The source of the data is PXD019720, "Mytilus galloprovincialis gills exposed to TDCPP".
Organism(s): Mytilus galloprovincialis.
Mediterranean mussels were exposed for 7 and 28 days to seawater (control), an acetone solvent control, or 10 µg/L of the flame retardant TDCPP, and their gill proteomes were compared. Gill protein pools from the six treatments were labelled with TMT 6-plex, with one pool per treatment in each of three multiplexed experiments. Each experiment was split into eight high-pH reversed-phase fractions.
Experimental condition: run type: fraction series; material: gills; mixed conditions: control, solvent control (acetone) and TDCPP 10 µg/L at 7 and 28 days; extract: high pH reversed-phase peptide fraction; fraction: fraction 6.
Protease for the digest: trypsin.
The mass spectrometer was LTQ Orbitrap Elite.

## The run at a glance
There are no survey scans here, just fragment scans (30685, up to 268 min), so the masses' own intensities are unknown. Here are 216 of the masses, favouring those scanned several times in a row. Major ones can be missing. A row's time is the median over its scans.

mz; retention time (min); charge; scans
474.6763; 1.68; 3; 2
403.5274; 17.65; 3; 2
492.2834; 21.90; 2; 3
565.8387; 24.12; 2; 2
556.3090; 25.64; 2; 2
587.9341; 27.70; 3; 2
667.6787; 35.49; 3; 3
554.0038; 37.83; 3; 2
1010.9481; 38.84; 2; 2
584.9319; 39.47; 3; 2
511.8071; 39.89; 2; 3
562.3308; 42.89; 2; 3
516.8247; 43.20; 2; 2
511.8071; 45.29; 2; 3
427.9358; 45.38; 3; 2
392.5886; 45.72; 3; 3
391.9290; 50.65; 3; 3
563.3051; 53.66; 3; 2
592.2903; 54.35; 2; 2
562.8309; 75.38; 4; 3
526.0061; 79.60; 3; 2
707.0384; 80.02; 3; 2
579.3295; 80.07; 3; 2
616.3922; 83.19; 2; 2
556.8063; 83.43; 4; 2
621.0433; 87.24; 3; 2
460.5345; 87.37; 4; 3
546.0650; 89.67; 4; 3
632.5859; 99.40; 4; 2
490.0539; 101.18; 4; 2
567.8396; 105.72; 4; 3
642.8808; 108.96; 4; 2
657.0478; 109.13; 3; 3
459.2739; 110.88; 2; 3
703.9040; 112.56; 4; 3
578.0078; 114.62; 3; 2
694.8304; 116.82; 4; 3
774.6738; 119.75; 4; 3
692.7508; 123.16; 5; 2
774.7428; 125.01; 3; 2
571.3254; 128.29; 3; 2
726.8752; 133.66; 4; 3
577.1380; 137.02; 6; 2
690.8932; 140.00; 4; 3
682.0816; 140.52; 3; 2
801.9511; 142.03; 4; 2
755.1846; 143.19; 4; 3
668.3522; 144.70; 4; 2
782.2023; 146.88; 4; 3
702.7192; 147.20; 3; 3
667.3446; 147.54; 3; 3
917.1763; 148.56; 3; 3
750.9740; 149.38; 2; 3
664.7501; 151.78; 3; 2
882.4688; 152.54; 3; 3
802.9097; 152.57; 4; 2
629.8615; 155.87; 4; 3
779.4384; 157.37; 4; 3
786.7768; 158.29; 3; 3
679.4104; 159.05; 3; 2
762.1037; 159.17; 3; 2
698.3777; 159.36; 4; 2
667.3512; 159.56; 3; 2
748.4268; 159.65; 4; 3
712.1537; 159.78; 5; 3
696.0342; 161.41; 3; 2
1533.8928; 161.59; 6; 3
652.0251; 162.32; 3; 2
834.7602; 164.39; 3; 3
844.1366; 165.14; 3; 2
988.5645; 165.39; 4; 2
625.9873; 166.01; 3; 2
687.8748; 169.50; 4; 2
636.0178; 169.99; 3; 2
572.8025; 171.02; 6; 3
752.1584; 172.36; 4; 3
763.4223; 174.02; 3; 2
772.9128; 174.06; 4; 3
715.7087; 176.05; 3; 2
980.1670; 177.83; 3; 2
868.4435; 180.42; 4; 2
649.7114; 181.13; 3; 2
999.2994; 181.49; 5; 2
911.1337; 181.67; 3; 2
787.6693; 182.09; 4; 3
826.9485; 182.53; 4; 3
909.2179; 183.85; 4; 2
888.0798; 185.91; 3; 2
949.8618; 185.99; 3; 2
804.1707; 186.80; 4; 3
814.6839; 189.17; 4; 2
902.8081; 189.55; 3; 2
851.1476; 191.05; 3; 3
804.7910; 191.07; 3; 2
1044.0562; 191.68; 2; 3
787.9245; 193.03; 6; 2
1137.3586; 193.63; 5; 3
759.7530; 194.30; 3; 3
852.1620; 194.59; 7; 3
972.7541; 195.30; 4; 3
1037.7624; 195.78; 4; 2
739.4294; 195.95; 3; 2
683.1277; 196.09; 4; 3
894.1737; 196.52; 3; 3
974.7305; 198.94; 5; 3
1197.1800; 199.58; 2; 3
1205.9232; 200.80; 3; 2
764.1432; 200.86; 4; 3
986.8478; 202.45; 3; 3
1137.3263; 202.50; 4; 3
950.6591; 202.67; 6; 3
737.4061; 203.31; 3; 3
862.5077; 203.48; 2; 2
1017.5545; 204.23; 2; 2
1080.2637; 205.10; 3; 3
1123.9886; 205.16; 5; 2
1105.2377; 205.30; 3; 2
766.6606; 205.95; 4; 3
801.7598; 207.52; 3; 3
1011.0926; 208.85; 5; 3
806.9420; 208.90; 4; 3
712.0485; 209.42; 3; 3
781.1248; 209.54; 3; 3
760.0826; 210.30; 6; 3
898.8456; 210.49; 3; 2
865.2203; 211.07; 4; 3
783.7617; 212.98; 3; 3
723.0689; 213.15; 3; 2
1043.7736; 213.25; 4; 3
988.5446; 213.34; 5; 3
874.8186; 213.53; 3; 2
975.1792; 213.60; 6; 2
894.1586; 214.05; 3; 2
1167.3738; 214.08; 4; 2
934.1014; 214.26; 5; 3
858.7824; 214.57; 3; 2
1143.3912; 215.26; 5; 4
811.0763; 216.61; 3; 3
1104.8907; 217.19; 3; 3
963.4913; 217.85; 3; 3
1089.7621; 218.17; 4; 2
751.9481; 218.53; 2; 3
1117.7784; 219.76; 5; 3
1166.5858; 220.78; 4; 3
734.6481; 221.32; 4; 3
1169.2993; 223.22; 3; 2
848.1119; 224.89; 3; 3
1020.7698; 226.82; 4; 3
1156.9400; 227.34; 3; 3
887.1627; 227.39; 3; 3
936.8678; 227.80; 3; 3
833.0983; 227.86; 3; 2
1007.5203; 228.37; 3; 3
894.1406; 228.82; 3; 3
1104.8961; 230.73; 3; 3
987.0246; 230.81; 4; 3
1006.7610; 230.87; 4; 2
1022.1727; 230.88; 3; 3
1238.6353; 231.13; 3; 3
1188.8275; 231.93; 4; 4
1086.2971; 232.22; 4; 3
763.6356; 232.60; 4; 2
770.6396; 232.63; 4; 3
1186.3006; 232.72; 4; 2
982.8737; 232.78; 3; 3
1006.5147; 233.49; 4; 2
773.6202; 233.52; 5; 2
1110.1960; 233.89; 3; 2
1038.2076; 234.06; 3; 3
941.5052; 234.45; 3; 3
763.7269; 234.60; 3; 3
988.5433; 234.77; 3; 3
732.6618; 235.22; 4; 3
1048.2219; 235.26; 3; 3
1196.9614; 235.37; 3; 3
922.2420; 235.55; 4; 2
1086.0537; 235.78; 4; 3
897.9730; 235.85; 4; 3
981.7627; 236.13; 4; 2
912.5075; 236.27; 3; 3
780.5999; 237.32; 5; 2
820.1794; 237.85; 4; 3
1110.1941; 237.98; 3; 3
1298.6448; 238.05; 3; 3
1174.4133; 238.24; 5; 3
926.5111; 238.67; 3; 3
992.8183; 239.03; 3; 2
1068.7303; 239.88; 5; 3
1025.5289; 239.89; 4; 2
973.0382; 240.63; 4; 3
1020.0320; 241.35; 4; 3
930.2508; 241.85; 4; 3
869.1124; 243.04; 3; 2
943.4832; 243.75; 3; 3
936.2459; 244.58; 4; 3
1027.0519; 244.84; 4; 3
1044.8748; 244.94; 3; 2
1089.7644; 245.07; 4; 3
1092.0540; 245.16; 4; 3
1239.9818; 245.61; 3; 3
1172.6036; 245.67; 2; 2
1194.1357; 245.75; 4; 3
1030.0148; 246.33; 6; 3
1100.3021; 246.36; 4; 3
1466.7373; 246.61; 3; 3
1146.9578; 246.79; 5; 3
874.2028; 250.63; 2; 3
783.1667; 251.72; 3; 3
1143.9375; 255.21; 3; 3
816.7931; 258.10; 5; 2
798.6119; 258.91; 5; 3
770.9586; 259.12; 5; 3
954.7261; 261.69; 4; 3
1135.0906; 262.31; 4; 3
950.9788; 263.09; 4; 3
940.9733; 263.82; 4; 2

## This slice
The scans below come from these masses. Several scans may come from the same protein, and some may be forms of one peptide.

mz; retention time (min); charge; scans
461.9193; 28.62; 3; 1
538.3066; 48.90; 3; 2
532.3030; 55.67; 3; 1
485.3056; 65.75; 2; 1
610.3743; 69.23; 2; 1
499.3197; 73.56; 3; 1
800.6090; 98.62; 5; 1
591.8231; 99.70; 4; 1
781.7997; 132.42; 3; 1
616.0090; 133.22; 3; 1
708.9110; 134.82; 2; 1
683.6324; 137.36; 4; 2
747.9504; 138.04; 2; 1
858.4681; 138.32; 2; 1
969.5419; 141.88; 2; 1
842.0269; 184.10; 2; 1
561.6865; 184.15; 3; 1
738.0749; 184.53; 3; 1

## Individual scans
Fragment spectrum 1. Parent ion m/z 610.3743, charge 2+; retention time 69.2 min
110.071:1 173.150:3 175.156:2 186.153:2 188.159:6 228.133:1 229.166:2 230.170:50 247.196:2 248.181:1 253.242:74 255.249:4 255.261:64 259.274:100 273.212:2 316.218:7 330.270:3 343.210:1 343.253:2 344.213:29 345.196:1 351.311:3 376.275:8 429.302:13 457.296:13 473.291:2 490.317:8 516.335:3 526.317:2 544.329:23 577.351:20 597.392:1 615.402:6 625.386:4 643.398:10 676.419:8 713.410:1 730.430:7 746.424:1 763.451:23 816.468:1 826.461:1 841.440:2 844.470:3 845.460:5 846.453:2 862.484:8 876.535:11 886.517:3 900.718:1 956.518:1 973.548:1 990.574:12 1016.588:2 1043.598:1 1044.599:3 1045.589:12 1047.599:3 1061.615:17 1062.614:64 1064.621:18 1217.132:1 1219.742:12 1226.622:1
Ions assigned: 376.275 is y1 +K[TMT6plex] | 490.317 is y2 +N | 577.351 is y3 +S | 676.419 is y4 +V | 763.451 is y5 +S | 876.535 is y6 +I | 344.213 is b1 +[TMT6plex]-N | 457.296 is b2 +I | 544.329 is b3 +S | 643.398 is b4 +V | 730.430 is b5 +S | 844.470 is b6 +N | 473.291 is y2-NH3 | 746.424 is y5-NH3 | 526.317 is b3-H2O | 625.386 is b4-H2O | 826.461 is b6-H2O | 316.218 is a1 | 429.302 is a2 | 516.335 is a3 | 615.402 is a4 | 1219.742 is precursor | 230.170 is whole tag
Proposed sequence: [TMT6plex]-NISVSNK[TMT6plex]
ID confidence: 99%
Alternatives: none
Source protein: Translationally-controlled tumor protein homolog (TCTP, G9G141)

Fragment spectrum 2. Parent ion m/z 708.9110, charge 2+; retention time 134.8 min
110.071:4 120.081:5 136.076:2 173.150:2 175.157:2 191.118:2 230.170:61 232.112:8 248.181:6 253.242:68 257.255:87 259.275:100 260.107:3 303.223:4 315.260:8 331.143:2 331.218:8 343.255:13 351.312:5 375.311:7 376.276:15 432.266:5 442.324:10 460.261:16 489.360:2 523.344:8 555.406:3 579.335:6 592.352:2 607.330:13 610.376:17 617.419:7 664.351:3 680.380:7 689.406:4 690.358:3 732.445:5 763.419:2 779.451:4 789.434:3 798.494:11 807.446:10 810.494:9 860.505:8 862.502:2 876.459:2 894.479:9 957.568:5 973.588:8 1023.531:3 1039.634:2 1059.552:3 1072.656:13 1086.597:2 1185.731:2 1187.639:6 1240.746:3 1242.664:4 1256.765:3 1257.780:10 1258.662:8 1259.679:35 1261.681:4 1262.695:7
Ions assigned: 376.276 is y1 +K[TMT6plex] | 523.344 is y2 +F | 610.376 is y3 +S | 810.494 is y5 +TV | 957.568 is y6 +F | 1086.597 is y7 +E | 331.218 is b1 +[TMT6plex]-T | 460.261 is b2 +E | 607.330 is b3 +F | 807.446 is b5 +TV | 894.479 is b6 +S | 789.434 is b5-H2O | 876.459 is b6-H2O | 1023.531 is b7-H2O | 303.223 is a1 | 432.266 is a2 | 579.335 is a3 | 779.451 is a5 | 120.081 is F immonium | 230.170 is whole tag
Proposed sequence: [TMT6plex]-TEFTVSFK[TMT6plex]
ID confidence: 99%
Alternatives: none
Source protein: Filamin (MGAL_10B076693, A0A8B6H907)

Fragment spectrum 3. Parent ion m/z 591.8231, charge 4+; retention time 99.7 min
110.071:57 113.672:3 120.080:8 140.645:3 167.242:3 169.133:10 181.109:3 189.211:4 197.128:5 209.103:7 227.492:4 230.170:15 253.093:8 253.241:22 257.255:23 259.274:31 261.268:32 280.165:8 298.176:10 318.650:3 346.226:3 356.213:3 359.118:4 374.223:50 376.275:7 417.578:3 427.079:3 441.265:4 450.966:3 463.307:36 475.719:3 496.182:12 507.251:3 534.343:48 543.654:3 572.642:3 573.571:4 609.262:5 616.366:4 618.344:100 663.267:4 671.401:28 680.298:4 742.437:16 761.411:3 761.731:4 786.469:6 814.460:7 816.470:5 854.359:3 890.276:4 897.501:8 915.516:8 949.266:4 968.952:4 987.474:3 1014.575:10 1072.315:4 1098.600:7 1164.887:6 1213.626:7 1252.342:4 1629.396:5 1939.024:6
Ions assigned: 376.275 is y1 +K[TMT6plex] | 463.307 is y2 +S | 534.343 is y3 +A | 671.401 is y4 +H | 742.437 is y5 +A | 1098.600 is y8 +NEL | 1213.626 is y9 +D | 374.223 is b2 +[TMT6plex]-GS | 618.344 is b4 +PF | 814.460 is b6 +PV | 915.516 is b7 +T | 1014.575 is b8 +V | 356.213 is b2-H2O | 897.501 is b7-H2O | 346.226 is a2 | 786.469 is a6 | 169.133 is internal-PV-CO | 181.109 is internal-AH-CO | 197.128 is internal-PV | 209.103 is internal-AH | 253.093 is internal-HD | 280.165 is internal-PVT-H2O | 298.176 is internal-PVT | 359.118 is internal-DNE | 110.071 is H immonium | 120.080 is F immonium | 230.170 is whole tag
Proposed sequence: [TMT6plex]-GSPFPVTVHDNELAHASK[TMT6plex]
ID confidence: 99%
Alternatives: none
Source protein: Filamin (MGAL_10B076693, A0A8B6H907)

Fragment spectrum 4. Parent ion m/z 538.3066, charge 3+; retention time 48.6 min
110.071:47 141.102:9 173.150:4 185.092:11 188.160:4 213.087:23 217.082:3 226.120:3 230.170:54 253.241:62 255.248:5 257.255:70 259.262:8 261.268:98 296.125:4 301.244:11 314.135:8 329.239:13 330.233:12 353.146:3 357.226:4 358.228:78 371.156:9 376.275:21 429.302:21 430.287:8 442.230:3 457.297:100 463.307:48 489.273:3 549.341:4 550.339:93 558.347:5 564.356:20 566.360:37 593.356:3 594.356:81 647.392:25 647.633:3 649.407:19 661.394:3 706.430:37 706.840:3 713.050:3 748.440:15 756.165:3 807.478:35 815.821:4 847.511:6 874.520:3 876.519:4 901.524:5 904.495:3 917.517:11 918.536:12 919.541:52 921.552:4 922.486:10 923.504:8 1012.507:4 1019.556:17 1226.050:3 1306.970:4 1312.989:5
Ions assigned: 376.275 is y1 +K[TMT6plex] | 463.307 is y2 +S | 550.339 is y3 +S | 649.407 is y4 +V | 706.430 is y5 +G | 807.478 is y6 +T | 1019.556 is y8 +PD | 358.228 is b1 +[TMT6plex]-Q | 457.297 is b2 +V | 594.356 is b3 +H | 904.495 is y7-H2O | 330.233 is a1 | 429.302 is a2 | 566.360 is a3 | 185.092 is internal-PD-CO | 213.087 is internal-PD | 217.082 is internal-DT | 296.125 is internal-PDT-H2O | 314.135 is internal-PDT | 371.156 is internal-PDTG | 110.071 is H immonium | 230.170 is whole tag
Proposed sequence: [TMT6plex]-QVHPDTGVSSK[TMT6plex]
ID confidence: 99%
Alternatives: none
Source protein: Histone H2B (H2B, Q6WV89)

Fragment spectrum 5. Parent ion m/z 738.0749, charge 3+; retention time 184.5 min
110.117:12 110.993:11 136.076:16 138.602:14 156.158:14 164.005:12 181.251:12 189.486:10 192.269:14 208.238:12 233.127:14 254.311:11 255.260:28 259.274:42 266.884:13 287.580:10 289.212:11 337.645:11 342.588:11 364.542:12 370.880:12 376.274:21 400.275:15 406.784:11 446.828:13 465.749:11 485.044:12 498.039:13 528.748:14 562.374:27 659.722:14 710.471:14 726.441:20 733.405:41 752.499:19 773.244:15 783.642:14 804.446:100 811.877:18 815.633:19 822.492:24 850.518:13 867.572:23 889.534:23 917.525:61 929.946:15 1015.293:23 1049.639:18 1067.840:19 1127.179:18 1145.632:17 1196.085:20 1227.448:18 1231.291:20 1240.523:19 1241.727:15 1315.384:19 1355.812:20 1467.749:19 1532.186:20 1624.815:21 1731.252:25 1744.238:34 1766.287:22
Ions assigned: 376.274 is y1 +K[TMT6plex] | 562.374 is y3 +SV | 822.492 is y5 +PY | 400.275 is b2 +[TMT6plex]-AV | 733.405 is b5 +FGE | 804.446 is b6 +A | 917.525 is b7 +I | 1145.632 is b9 +VE | 889.534 is a7 | 136.076 is Y immonium
Proposed sequence: [TMT6plex]-AVFGEAIVEMGGPYSVK[TMT6plex]
ID confidence: 99%
Alternatives: none
Source protein: prostaglandin-endoperoxide synthase (MGAL_10B072841, A0A8B6H908)

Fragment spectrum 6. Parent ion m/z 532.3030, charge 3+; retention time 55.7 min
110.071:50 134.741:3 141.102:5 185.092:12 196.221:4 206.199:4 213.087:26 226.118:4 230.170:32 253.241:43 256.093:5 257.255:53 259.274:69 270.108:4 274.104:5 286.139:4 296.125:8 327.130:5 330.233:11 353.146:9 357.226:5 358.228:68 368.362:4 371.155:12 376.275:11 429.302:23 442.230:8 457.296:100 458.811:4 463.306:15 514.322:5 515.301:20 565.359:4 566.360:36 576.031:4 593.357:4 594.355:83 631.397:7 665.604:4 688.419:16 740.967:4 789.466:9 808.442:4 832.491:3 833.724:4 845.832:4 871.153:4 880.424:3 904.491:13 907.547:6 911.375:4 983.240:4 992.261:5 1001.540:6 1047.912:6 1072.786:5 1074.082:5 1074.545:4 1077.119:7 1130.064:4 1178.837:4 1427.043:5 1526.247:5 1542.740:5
Against scan 4, the neutral mass is about 18.01 Da lighter. Recurring here: that scan's b1, b2, b3, y1 and y2. Shifted by that mass: scan 4's y4 to 631.397, y5 to 688.419, y6 to 789.466, y8 to 1001.540.
Ions assigned: 376.275 is y1 +K[TMT6plex] | 463.306 is y2 +S | 631.397 is y4 +VS[Dehydrated] | 688.419 is y5 +G | 789.466 is y6 +T | 904.491 is y7 +D | 1001.540 is y8 +P | 358.228 is b1 +[TMT6plex]-Q | 457.296 is b2 +V | 594.355 is b3 +H | 514.322 is y3-H2O | 515.301 is y3-NH3 | 330.233 is a1 | 429.302 is a2 | 566.360 is a3 | 185.092 is internal-PD-CO | 213.087 is internal-PD | 226.118 is internal-GVS[Dehydrated] | 256.093 is internal-DTG-H2O | 274.104 is internal-DTG | 371.155 is internal-PDTG | 110.071 is H immonium | 230.170 is whole tag
Proposed sequence: [TMT6plex]-QVHPDTGVS[Dehydrated]SK[TMT6plex]
ID confidence: 90%
Alternatives: none
Source protein: Histone H2B (H2B, Q6WV89)

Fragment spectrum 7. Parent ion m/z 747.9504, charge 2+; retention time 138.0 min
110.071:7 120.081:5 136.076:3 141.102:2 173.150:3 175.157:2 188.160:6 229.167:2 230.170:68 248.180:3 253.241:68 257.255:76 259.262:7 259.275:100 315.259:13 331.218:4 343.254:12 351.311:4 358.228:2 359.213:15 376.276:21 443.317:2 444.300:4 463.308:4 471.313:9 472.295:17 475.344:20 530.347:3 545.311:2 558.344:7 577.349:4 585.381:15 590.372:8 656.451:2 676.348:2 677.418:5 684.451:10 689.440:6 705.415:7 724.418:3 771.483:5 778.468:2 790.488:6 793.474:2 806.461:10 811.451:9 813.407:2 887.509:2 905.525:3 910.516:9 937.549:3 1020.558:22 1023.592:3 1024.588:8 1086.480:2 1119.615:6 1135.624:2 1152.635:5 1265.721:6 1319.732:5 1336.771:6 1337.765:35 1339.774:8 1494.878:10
Ions assigned: 376.276 is y1 +K[TMT6plex] | 475.344 is y2 +V | 590.372 is y3 +D | 689.440 is y4 +V | 790.488 is y5 +T | 937.549 is y6 +F | 1024.588 is y7 +S | 343.254 is b1 +[TMT6plex]-L | 471.313 is b2 +Q | 558.344 is b3 +S | 705.415 is b4 +F | 806.461 is b5 +T | 905.525 is b6 +V | 1020.558 is b7 +D | 1119.615 is b8 +V | 1135.624 is y8-NH3 | 315.259 is a1 | 443.317 is a2 | 530.347 is a3 | 677.418 is a4 | 778.468 is a5 | 120.081 is F immonium | 230.170 is whole tag
Proposed sequence: [TMT6plex]-LQSFTVDVK[TMT6plex]
ID confidence: 99%
Alternatives: none
Source protein: Filamin (MGAL_10B076693, A0A8B6H907)

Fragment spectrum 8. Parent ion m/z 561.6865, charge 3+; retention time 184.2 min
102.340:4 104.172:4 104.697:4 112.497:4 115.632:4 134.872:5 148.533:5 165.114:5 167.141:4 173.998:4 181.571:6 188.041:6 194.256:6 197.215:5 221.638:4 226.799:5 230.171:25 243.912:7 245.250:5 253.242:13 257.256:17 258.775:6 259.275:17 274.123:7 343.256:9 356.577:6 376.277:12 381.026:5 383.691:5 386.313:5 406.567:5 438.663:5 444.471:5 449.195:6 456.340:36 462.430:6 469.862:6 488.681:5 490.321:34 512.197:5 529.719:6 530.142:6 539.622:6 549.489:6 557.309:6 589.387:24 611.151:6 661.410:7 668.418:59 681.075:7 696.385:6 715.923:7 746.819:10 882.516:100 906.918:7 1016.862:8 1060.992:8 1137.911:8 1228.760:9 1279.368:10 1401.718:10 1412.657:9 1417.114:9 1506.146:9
Ions assigned: 376.277 is y1 +K[TMT6plex] | 490.321 is y2 +N | 589.387 is y3 +V | 343.256 is b1 +[TMT6plex]-I | 456.340 is b2 +L | 668.418 is b4 +PD | 882.516 is b6 +VD | 230.171 is whole tag
Proposed sequence: [TMT6plex]-ILPDVDVLVNK[TMT6plex]
ID confidence: 99%
Alternatives: none
Source protein: prostaglandin-endoperoxide synthase (MGAL_10B072841, A0A8B6H908)

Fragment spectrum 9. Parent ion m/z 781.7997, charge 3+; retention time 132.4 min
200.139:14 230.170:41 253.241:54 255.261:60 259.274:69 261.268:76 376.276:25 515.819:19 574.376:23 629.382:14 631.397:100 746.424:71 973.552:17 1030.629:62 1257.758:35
Ions assigned: 376.276 is y1 +K[TMT6plex] | 574.376 is y3 +PT | 631.397 is y4 +G | 746.424 is y5 +D | 973.552 is y7 +NI | 1030.629 is b6 | 515.819 is b6²⁺ | 1257.758 is b8 +IN | 629.382 is b8²⁺ | 230.170 is whole tag
Proposed sequence: [TMT6plex]-K[TMT6plex]GTLGDININIDGPTK[TMT6plex]
ID confidence: 90%
Alternatives: none
Source protein: Filamin (MGAL_10B076693, A0A8B6H907)

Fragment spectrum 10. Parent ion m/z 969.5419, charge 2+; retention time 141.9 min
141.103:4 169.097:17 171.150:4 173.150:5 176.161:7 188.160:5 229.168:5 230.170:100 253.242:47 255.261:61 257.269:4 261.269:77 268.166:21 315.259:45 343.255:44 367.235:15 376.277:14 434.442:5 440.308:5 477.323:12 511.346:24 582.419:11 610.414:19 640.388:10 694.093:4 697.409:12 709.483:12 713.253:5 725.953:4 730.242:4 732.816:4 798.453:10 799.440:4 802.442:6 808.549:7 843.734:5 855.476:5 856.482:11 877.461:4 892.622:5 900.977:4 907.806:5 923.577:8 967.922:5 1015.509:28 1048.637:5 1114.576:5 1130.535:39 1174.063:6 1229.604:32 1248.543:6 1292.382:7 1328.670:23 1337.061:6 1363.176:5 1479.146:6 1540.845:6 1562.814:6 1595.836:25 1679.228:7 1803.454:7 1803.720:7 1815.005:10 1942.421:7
Ions assigned: 376.277 is y1 +K[TMT6plex] | 477.323 is y2 +T | 640.388 is y3 +Y | 697.409 is y4 +G | 798.453 is y5 +T | 855.476 is y6 +G | 1015.509 is y7 +C[Carbamidomethyl] | 1130.535 is y8 +D | 1229.604 is y9 +V | 1328.670 is y10 +V | 1595.836 is y13 +PAV | 343.255 is b1 +[TMT6plex]-L | 440.308 is b2 +P | 511.346 is b3 +A | 610.414 is b4 +V | 709.483 is b5 +V | 808.549 is b6 +V | 923.577 is b7 +D | 1562.814 is b13 | 315.259 is a1 | 582.419 is a4 | 141.103 is internal-PA-CO | 169.097 is internal-PA | 268.166 is internal-PAV | 367.235 is internal-PAVV | 230.170 is whole tag
Proposed sequence: [TMT6plex]-LPAVVVDC[Carbamidomethyl]GTGYTK[TMT6plex]
ID confidence: 99%
Alternatives: none
Source protein: Actin-related protein 3 (MGAL_10B075823, A0A8B6HFP1)

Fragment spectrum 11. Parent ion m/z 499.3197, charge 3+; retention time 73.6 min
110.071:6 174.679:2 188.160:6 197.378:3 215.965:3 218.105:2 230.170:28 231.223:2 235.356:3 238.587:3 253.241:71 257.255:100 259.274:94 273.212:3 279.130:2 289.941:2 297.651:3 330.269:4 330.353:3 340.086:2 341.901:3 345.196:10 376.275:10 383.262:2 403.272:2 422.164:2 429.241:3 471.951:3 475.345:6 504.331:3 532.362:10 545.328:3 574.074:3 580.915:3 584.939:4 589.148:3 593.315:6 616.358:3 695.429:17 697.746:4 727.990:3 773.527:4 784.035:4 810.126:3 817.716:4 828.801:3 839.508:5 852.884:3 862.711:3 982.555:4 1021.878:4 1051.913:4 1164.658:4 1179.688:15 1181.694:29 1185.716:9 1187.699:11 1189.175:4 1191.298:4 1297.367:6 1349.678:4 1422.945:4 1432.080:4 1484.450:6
Ions assigned: 376.275 is y1 +K[TMT6plex] | 475.345 is y2 +V | 532.362 is y3 +G | 695.429 is y4 +Y | 345.196 is b1 +[TMT6plex]-D | 773.527 is a3 | 230.170 is whole tag
Proposed sequence: [TMT6plex]-DK[TMT6plex]VYGVK[TMT6plex]
ID confidence: 90%
Alternatives: none
Source protein: Uncharacterized protein (MGAL_10B064534, A0A8B6EUQ5)

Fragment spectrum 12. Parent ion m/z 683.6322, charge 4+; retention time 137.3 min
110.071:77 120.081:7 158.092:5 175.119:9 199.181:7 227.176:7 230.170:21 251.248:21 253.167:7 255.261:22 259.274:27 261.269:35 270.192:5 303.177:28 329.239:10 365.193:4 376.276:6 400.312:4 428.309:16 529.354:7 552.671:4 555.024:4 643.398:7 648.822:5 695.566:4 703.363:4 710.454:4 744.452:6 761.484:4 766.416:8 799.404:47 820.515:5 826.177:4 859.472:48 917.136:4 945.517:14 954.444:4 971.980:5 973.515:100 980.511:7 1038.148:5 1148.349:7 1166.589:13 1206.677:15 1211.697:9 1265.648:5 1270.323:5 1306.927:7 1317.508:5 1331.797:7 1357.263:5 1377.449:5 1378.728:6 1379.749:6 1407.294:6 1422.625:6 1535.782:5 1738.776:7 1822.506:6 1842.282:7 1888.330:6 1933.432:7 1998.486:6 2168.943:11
Ions assigned: 175.119 is y1 +R | 303.177 is y3 +GA | 799.404 is y8 | 329.239 is b1 +[TMT6plex]-V | 428.309 is b2 +V | 529.354 is b3 +T | 643.398 is b5 +GG | 744.452 is b6 +T | 859.472 is b7 +D | 973.515 is b8 +N | 158.092 is y1-NH3 | 1166.589 is y11-NH3 | 1265.648 is y12-NH3 | 400.312 is a2 | 945.517 is a8 | 199.181 is internal-LI-CO | 227.176 is internal-LI | 270.192 is internal-LR | 365.193 is internal-NHL | 110.071 is H immonium | 230.170 is whole tag
Proposed sequence: [TMT6plex]-VVTGGTDNHLILVDLRPNGIDGAR
ID confidence: 90%
Alternatives: none
Source protein: Glycine hydroxymethyltransferase (MGAL_10B065489, A0A8B6D9L9)

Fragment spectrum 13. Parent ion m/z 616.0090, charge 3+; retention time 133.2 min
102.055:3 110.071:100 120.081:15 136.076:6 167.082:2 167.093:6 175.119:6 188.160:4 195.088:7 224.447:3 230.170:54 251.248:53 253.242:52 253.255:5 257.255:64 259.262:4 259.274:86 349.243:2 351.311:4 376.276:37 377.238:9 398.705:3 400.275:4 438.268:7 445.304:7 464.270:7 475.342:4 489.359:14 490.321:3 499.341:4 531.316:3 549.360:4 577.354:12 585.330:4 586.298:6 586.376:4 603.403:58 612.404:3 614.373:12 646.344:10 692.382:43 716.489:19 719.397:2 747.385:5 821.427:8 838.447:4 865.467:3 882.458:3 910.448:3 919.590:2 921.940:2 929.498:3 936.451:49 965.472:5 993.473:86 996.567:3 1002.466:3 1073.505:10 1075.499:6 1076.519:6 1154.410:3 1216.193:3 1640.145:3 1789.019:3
Ions assigned: 376.276 is y1 +K[TMT6plex] | 489.359 is y2 +L | 603.403 is y3 +N | 716.489 is y4 +I | 377.238 is b1 +[TMT6plex]-F | 464.270 is b2 +S | 577.354 is b3 +L | 692.382 is b4 +D | 821.427 is b5 +E | 936.451 is b6 +D | 993.473 is b7 +G | 586.376 is y3-NH3 | 349.243 is a1 | 549.360 is a3 | 965.472 is a7 | 167.093 is internal-GH-CO | 195.088 is internal-GH | 102.055 is E immonium | 110.071 is H immonium | 120.081 is F immonium | 230.170 is whole tag
Proposed sequence: [TMT6plex]-FSLDEDGHINLK[TMT6plex]
ID confidence: 99%
Alternatives: none
Source protein: Retinol-binding protein 4 (MGAL_10B023796, A0A8B6BQI5)

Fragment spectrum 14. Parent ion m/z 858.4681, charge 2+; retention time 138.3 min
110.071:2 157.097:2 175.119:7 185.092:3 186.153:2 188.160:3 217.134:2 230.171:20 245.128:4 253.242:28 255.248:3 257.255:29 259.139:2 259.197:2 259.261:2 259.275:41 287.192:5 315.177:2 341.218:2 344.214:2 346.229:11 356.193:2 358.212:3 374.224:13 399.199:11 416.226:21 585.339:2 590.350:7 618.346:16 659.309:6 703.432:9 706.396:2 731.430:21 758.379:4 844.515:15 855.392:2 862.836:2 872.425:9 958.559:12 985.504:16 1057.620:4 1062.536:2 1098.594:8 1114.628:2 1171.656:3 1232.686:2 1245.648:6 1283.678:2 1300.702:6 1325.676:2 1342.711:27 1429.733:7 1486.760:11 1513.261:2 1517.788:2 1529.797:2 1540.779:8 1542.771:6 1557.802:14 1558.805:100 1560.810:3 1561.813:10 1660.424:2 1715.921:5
Ions assigned: 175.119 is y1 +R | 416.226 is y4 +PSG | 659.309 is y7 +GGE | 758.379 is y8 +V | 872.425 is y9 +N | 985.504 is y10 +L | 1098.594 is y11 +L | 1245.648 is y12 +F | 1342.711 is y13 +P | 1429.733 is y14 +S | 287.192 is b1 +[TMT6plex]-G | 374.224 is b2 +S | 618.346 is b4 +PF | 731.430 is b5 +L | 844.515 is b6 +L | 958.559 is b7 +N | 1057.620 is b8 +V | 1171.656 is b10 +GG | 1300.702 is b11 +E | 399.199 is y4-NH3 | 855.392 is y9-NH3 | 1325.676 is y13-NH3 | 1283.678 is b11-NH3 | 259.197 is a1 | 346.229 is a2 | 590.350 is a4 | 703.432 is a5 | 1715.921 is precursor | 157.097 is internal-VG | 185.092 is internal-SP | 217.134 is internal-PF-CO | 245.128 is internal-PF | 341.218 is internal-LLN | 358.212 is internal-PFL | 585.339 is internal-PFLLN | 230.171 is whole tag
Proposed sequence: [TMT6plex]-GSPFLLNVGGEPSGR
ID confidence: 99%
Alternatives: none
Source protein: Filamin (MGAL_10B076693, A0A8B6H907)

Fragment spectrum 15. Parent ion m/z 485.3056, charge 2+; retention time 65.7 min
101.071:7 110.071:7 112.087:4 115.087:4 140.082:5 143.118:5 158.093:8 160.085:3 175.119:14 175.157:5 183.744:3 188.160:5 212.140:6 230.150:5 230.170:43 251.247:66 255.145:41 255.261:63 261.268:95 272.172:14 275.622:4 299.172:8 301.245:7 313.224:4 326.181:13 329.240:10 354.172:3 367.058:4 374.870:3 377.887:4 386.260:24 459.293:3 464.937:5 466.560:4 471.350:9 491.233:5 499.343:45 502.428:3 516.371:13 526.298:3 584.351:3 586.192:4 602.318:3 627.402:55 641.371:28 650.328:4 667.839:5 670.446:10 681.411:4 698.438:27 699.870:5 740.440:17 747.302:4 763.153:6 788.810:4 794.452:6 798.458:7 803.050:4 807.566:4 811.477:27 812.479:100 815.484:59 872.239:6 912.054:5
Ions assigned: 175.119 is y1 +R | 272.172 is y2 +P | 584.351 is y5 +LQA | 641.371 is y6 +G | 329.240 is b1 +[TMT6plex]-V | 386.260 is b2 +G | 499.343 is b3 +L | 627.402 is b4 +Q | 698.438 is b5 +A | 158.093 is y1-NH3 | 255.145 is y2-NH3 | 326.181 is y3-NH3 | 681.411 is b5-NH3 | 301.245 is a1 | 471.350 is a3 | 670.446 is a5 | 299.172 is internal-GLQ | 101.071 is Q immonium | 112.087 is R-NH3 immonium | 230.170 is whole tag
Proposed sequence: [TMT6plex]-VGLQAPR
ID confidence: 99%
Alternatives: none
Source protein: Dual oxidase maturation factor 1 (MGAL_10B023686, A0A8B6CAD3)

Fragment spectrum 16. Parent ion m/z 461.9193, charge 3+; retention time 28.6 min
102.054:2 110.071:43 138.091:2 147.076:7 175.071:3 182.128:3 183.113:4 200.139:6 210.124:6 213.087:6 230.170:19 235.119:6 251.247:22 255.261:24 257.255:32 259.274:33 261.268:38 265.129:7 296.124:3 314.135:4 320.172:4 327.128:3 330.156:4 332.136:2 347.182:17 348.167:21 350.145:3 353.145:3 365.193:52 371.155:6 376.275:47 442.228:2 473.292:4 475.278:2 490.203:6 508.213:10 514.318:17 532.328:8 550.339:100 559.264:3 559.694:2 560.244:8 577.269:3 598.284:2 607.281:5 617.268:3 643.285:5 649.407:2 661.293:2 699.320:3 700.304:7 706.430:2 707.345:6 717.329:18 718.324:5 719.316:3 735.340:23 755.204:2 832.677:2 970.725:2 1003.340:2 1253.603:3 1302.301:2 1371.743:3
Compared with scan 4, the neutral mass is about 229.16 Da lighter. Shared peaks include that scan's y1, y3, y4 and y5. Moved by the same mass: that scan's b3 to 365.193.
Ions assigned: 376.275 is y1 +K[TMT6plex] | 550.339 is y3 +SS | 649.407 is y4 +V | 706.430 is y5 +G | 365.193 is b3 +QVH | 577.269 is b5 +PD | 735.340 is b7 +TG | 532.328 is y3-H2O | 210.124 is b2-H2O | 347.182 is b3-H2O | 348.167 is b3-NH3 | 559.264 is b5-H2O | 560.244 is b5-NH3 | 661.293 is b6-NH3 | 717.329 is b7-H2O | 200.139 is a2 | 707.345 is a7 | 147.076 is internal-SS-CO | 175.071 is internal-SS | 213.087 is internal-PD | 235.119 is internal-HP | 296.124 is internal-PDT-H2O | 314.135 is internal-PDT | 350.145 is internal-HPD | 371.155 is internal-PDTG | 110.071 is H immonium | 230.170 is whole tag
Proposed sequence: QVHPDTGVSSK[TMT6plex]
ID confidence: 99%
Alternatives: none
Source protein: Histone H2B (H2B, Q6WV89)

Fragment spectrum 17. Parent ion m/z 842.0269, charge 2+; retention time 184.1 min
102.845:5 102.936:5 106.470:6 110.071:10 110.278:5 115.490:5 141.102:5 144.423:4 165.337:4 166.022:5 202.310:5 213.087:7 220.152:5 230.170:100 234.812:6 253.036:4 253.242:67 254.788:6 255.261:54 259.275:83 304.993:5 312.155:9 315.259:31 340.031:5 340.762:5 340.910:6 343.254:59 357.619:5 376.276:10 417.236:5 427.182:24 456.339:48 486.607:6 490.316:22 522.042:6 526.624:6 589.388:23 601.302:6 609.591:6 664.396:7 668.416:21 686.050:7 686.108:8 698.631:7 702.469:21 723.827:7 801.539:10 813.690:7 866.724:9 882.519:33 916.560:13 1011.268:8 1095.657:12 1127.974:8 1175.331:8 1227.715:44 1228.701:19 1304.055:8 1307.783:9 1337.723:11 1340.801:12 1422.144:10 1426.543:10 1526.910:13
Same neutral mass as scan 8, at another charge and at about the same time. Recurring here: scan 8's b1, b2, b4, b6, y1, y2 and y3.
Ions assigned: 376.276 is y1 +K[TMT6plex] | 490.316 is y2 +N | 589.388 is y3 +V | 702.469 is y4 +L | 801.539 is y5 +V | 916.560 is y6 +D | 1227.715 is y9 +PDV | 1340.801 is y10 +L | 343.254 is b1 +[TMT6plex]-I | 456.339 is b2 +L | 668.416 is b4 +PD | 882.519 is b6 +VD | 1307.783 is b10 | 315.259 is a1 | 312.155 is internal-PDV | 427.182 is internal-PDVD | 230.170 is whole tag
Proposed sequence: [TMT6plex]-ILPDVDVLVNK[TMT6plex]
ID confidence: 99%
Alternatives: none
Source protein: prostaglandin-endoperoxide synthase (MGAL_10B072841, A0A8B6H908)

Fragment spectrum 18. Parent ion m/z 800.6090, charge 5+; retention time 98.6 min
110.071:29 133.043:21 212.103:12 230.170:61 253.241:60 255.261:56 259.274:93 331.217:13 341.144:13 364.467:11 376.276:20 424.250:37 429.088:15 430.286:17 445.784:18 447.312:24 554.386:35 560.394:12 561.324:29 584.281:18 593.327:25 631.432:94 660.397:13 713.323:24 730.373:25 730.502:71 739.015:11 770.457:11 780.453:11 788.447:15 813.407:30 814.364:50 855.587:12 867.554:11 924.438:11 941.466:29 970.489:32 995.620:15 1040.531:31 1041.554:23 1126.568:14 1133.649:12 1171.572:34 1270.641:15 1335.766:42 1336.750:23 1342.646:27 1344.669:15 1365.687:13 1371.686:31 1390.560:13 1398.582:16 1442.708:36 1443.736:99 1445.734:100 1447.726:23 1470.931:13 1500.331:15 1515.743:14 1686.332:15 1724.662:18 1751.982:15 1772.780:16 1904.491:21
Ions assigned: 376.276 is y1 +K[TMT6plex] | 447.312 is y2 +A | 560.394 is y3 +L | 631.432 is y4 +A | 730.502 is y5 +V | 867.554 is y6 +H | 995.620 is y7 +Q | 1335.766 is y10 +PNE | 424.250 is b2 +[TMT6plex]-GH | 584.281 is b3 +C[Carbamidomethyl] | 713.323 is b4 +E | 814.364 is b5 +T | 430.286 is y2-NH3 | 212.103 is internal-PGG | 341.144 is internal-PNE | 554.386 is internal-PVK[TMT6plex] | 110.071 is H immonium | 133.043 is C(cam) immonium | 230.170 is whole tag
Proposed sequence: [TMT6plex]-GHC[Carbamidomethyl]ETPSSSEPVK[TMT6plex]PGGGC[Carbamidomethyl]YFAPNEQHVALAK[TMT6plex]
ID confidence: 90%
Alternatives: none
Source protein: Retinol-binding protein 4 (MGAL_10B023796, A0A8B6BQI5)

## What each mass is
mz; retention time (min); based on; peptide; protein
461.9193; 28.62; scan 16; QVHPDTGVSSK[TMT6plex]; H2B
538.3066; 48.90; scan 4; [TMT6plex]-QVHPDTGVSSK[TMT6plex]; H2B
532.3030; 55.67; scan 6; [TMT6plex]-QVHPDTGVS[Dehydrated]SK[TMT6plex]; H2B
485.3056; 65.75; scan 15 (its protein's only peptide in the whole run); [TMT6plex]-VGLQAPR; Dual oxidase maturation factor 1 (A0A8B6CAD3) (rests on one peptide)
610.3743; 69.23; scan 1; [TMT6plex]-NISVSNK[TMT6plex]; TCTP
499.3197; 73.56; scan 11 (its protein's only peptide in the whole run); [TMT6plex]-DK[TMT6plex]VYGVK[TMT6plex]; Uncharacterized protein (A0A8B6EUQ5) (rests on one peptide)
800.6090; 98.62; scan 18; [TMT6plex]-GHC[Carbamidomethyl]ETPSSSEPVK[TMT6plex]PGGGC[Carbamidomethyl]YFAPNEQHVALAK[TMT6plex]; Retinol-binding protein 4 (A0A8B6BQI5)
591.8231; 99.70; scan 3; [TMT6plex]-GSPFPVTVHDNELAHASK[TMT6plex]; Filamin (A0A8B6H907)
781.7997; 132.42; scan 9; [TMT6plex]-K[TMT6plex]GTLGDININIDGPTK[TMT6plex]; Filamin (A0A8B6H907)
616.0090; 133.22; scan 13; [TMT6plex]-FSLDEDGHINLK[TMT6plex]; Retinol-binding protein 4 (A0A8B6BQI5)
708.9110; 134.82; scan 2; [TMT6plex]-TEFTVSFK[TMT6plex]; Filamin (A0A8B6H907)
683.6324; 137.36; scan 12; [TMT6plex]-VVTGGTDNHLILVDLRPNGIDGAR; Glycine hydroxymethyltransferase (A0A8B6D9L9)
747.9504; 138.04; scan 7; [TMT6plex]-LQSFTVDVK[TMT6plex]; Filamin (A0A8B6H907)
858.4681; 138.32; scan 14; [TMT6plex]-GSPFLLNVGGEPSGR; Filamin (A0A8B6H907)
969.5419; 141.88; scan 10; [TMT6plex]-LPAVVVDC[Carbamidomethyl]GTGYTK[TMT6plex]; Actin-related protein 3 (A0A8B6HFP1)
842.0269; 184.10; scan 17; [TMT6plex]-ILPDVDVLVNK[TMT6plex]; prostaglandin-endoperoxide synthase (A0A8B6H908)
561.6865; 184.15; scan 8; [TMT6plex]-ILPDVDVLVNK[TMT6plex]; prostaglandin-endoperoxide synthase (A0A8B6H908)
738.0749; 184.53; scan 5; [TMT6plex]-AVFGEAIVEMGGPYSVK[TMT6plex]; prostaglandin-endoperoxide synthase (A0A8B6H908)

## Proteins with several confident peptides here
- Scans 2, 3, 7, 9 and 14: 5 peptides of Filamin (MGAL_10B076693, A0A8B6H907). These scans cover residues 106-121, 245-262, 339-353, 782-790 and 820-827 of its 855 residues.
- Scans 5, 8 and 17: 2 peptides of prostaglandin-endoperoxide synthase (MGAL_10B072841, A0A8B6H908). These scans cover residues 157-167 and 500-516 of its 584 residues.
- Scans 13 and 18: 2 peptides of Retinol-binding protein 4 (MGAL_10B023796, A0A8B6BQI5). These scans cover residues 192-222 and 788-799 of its 919 residues.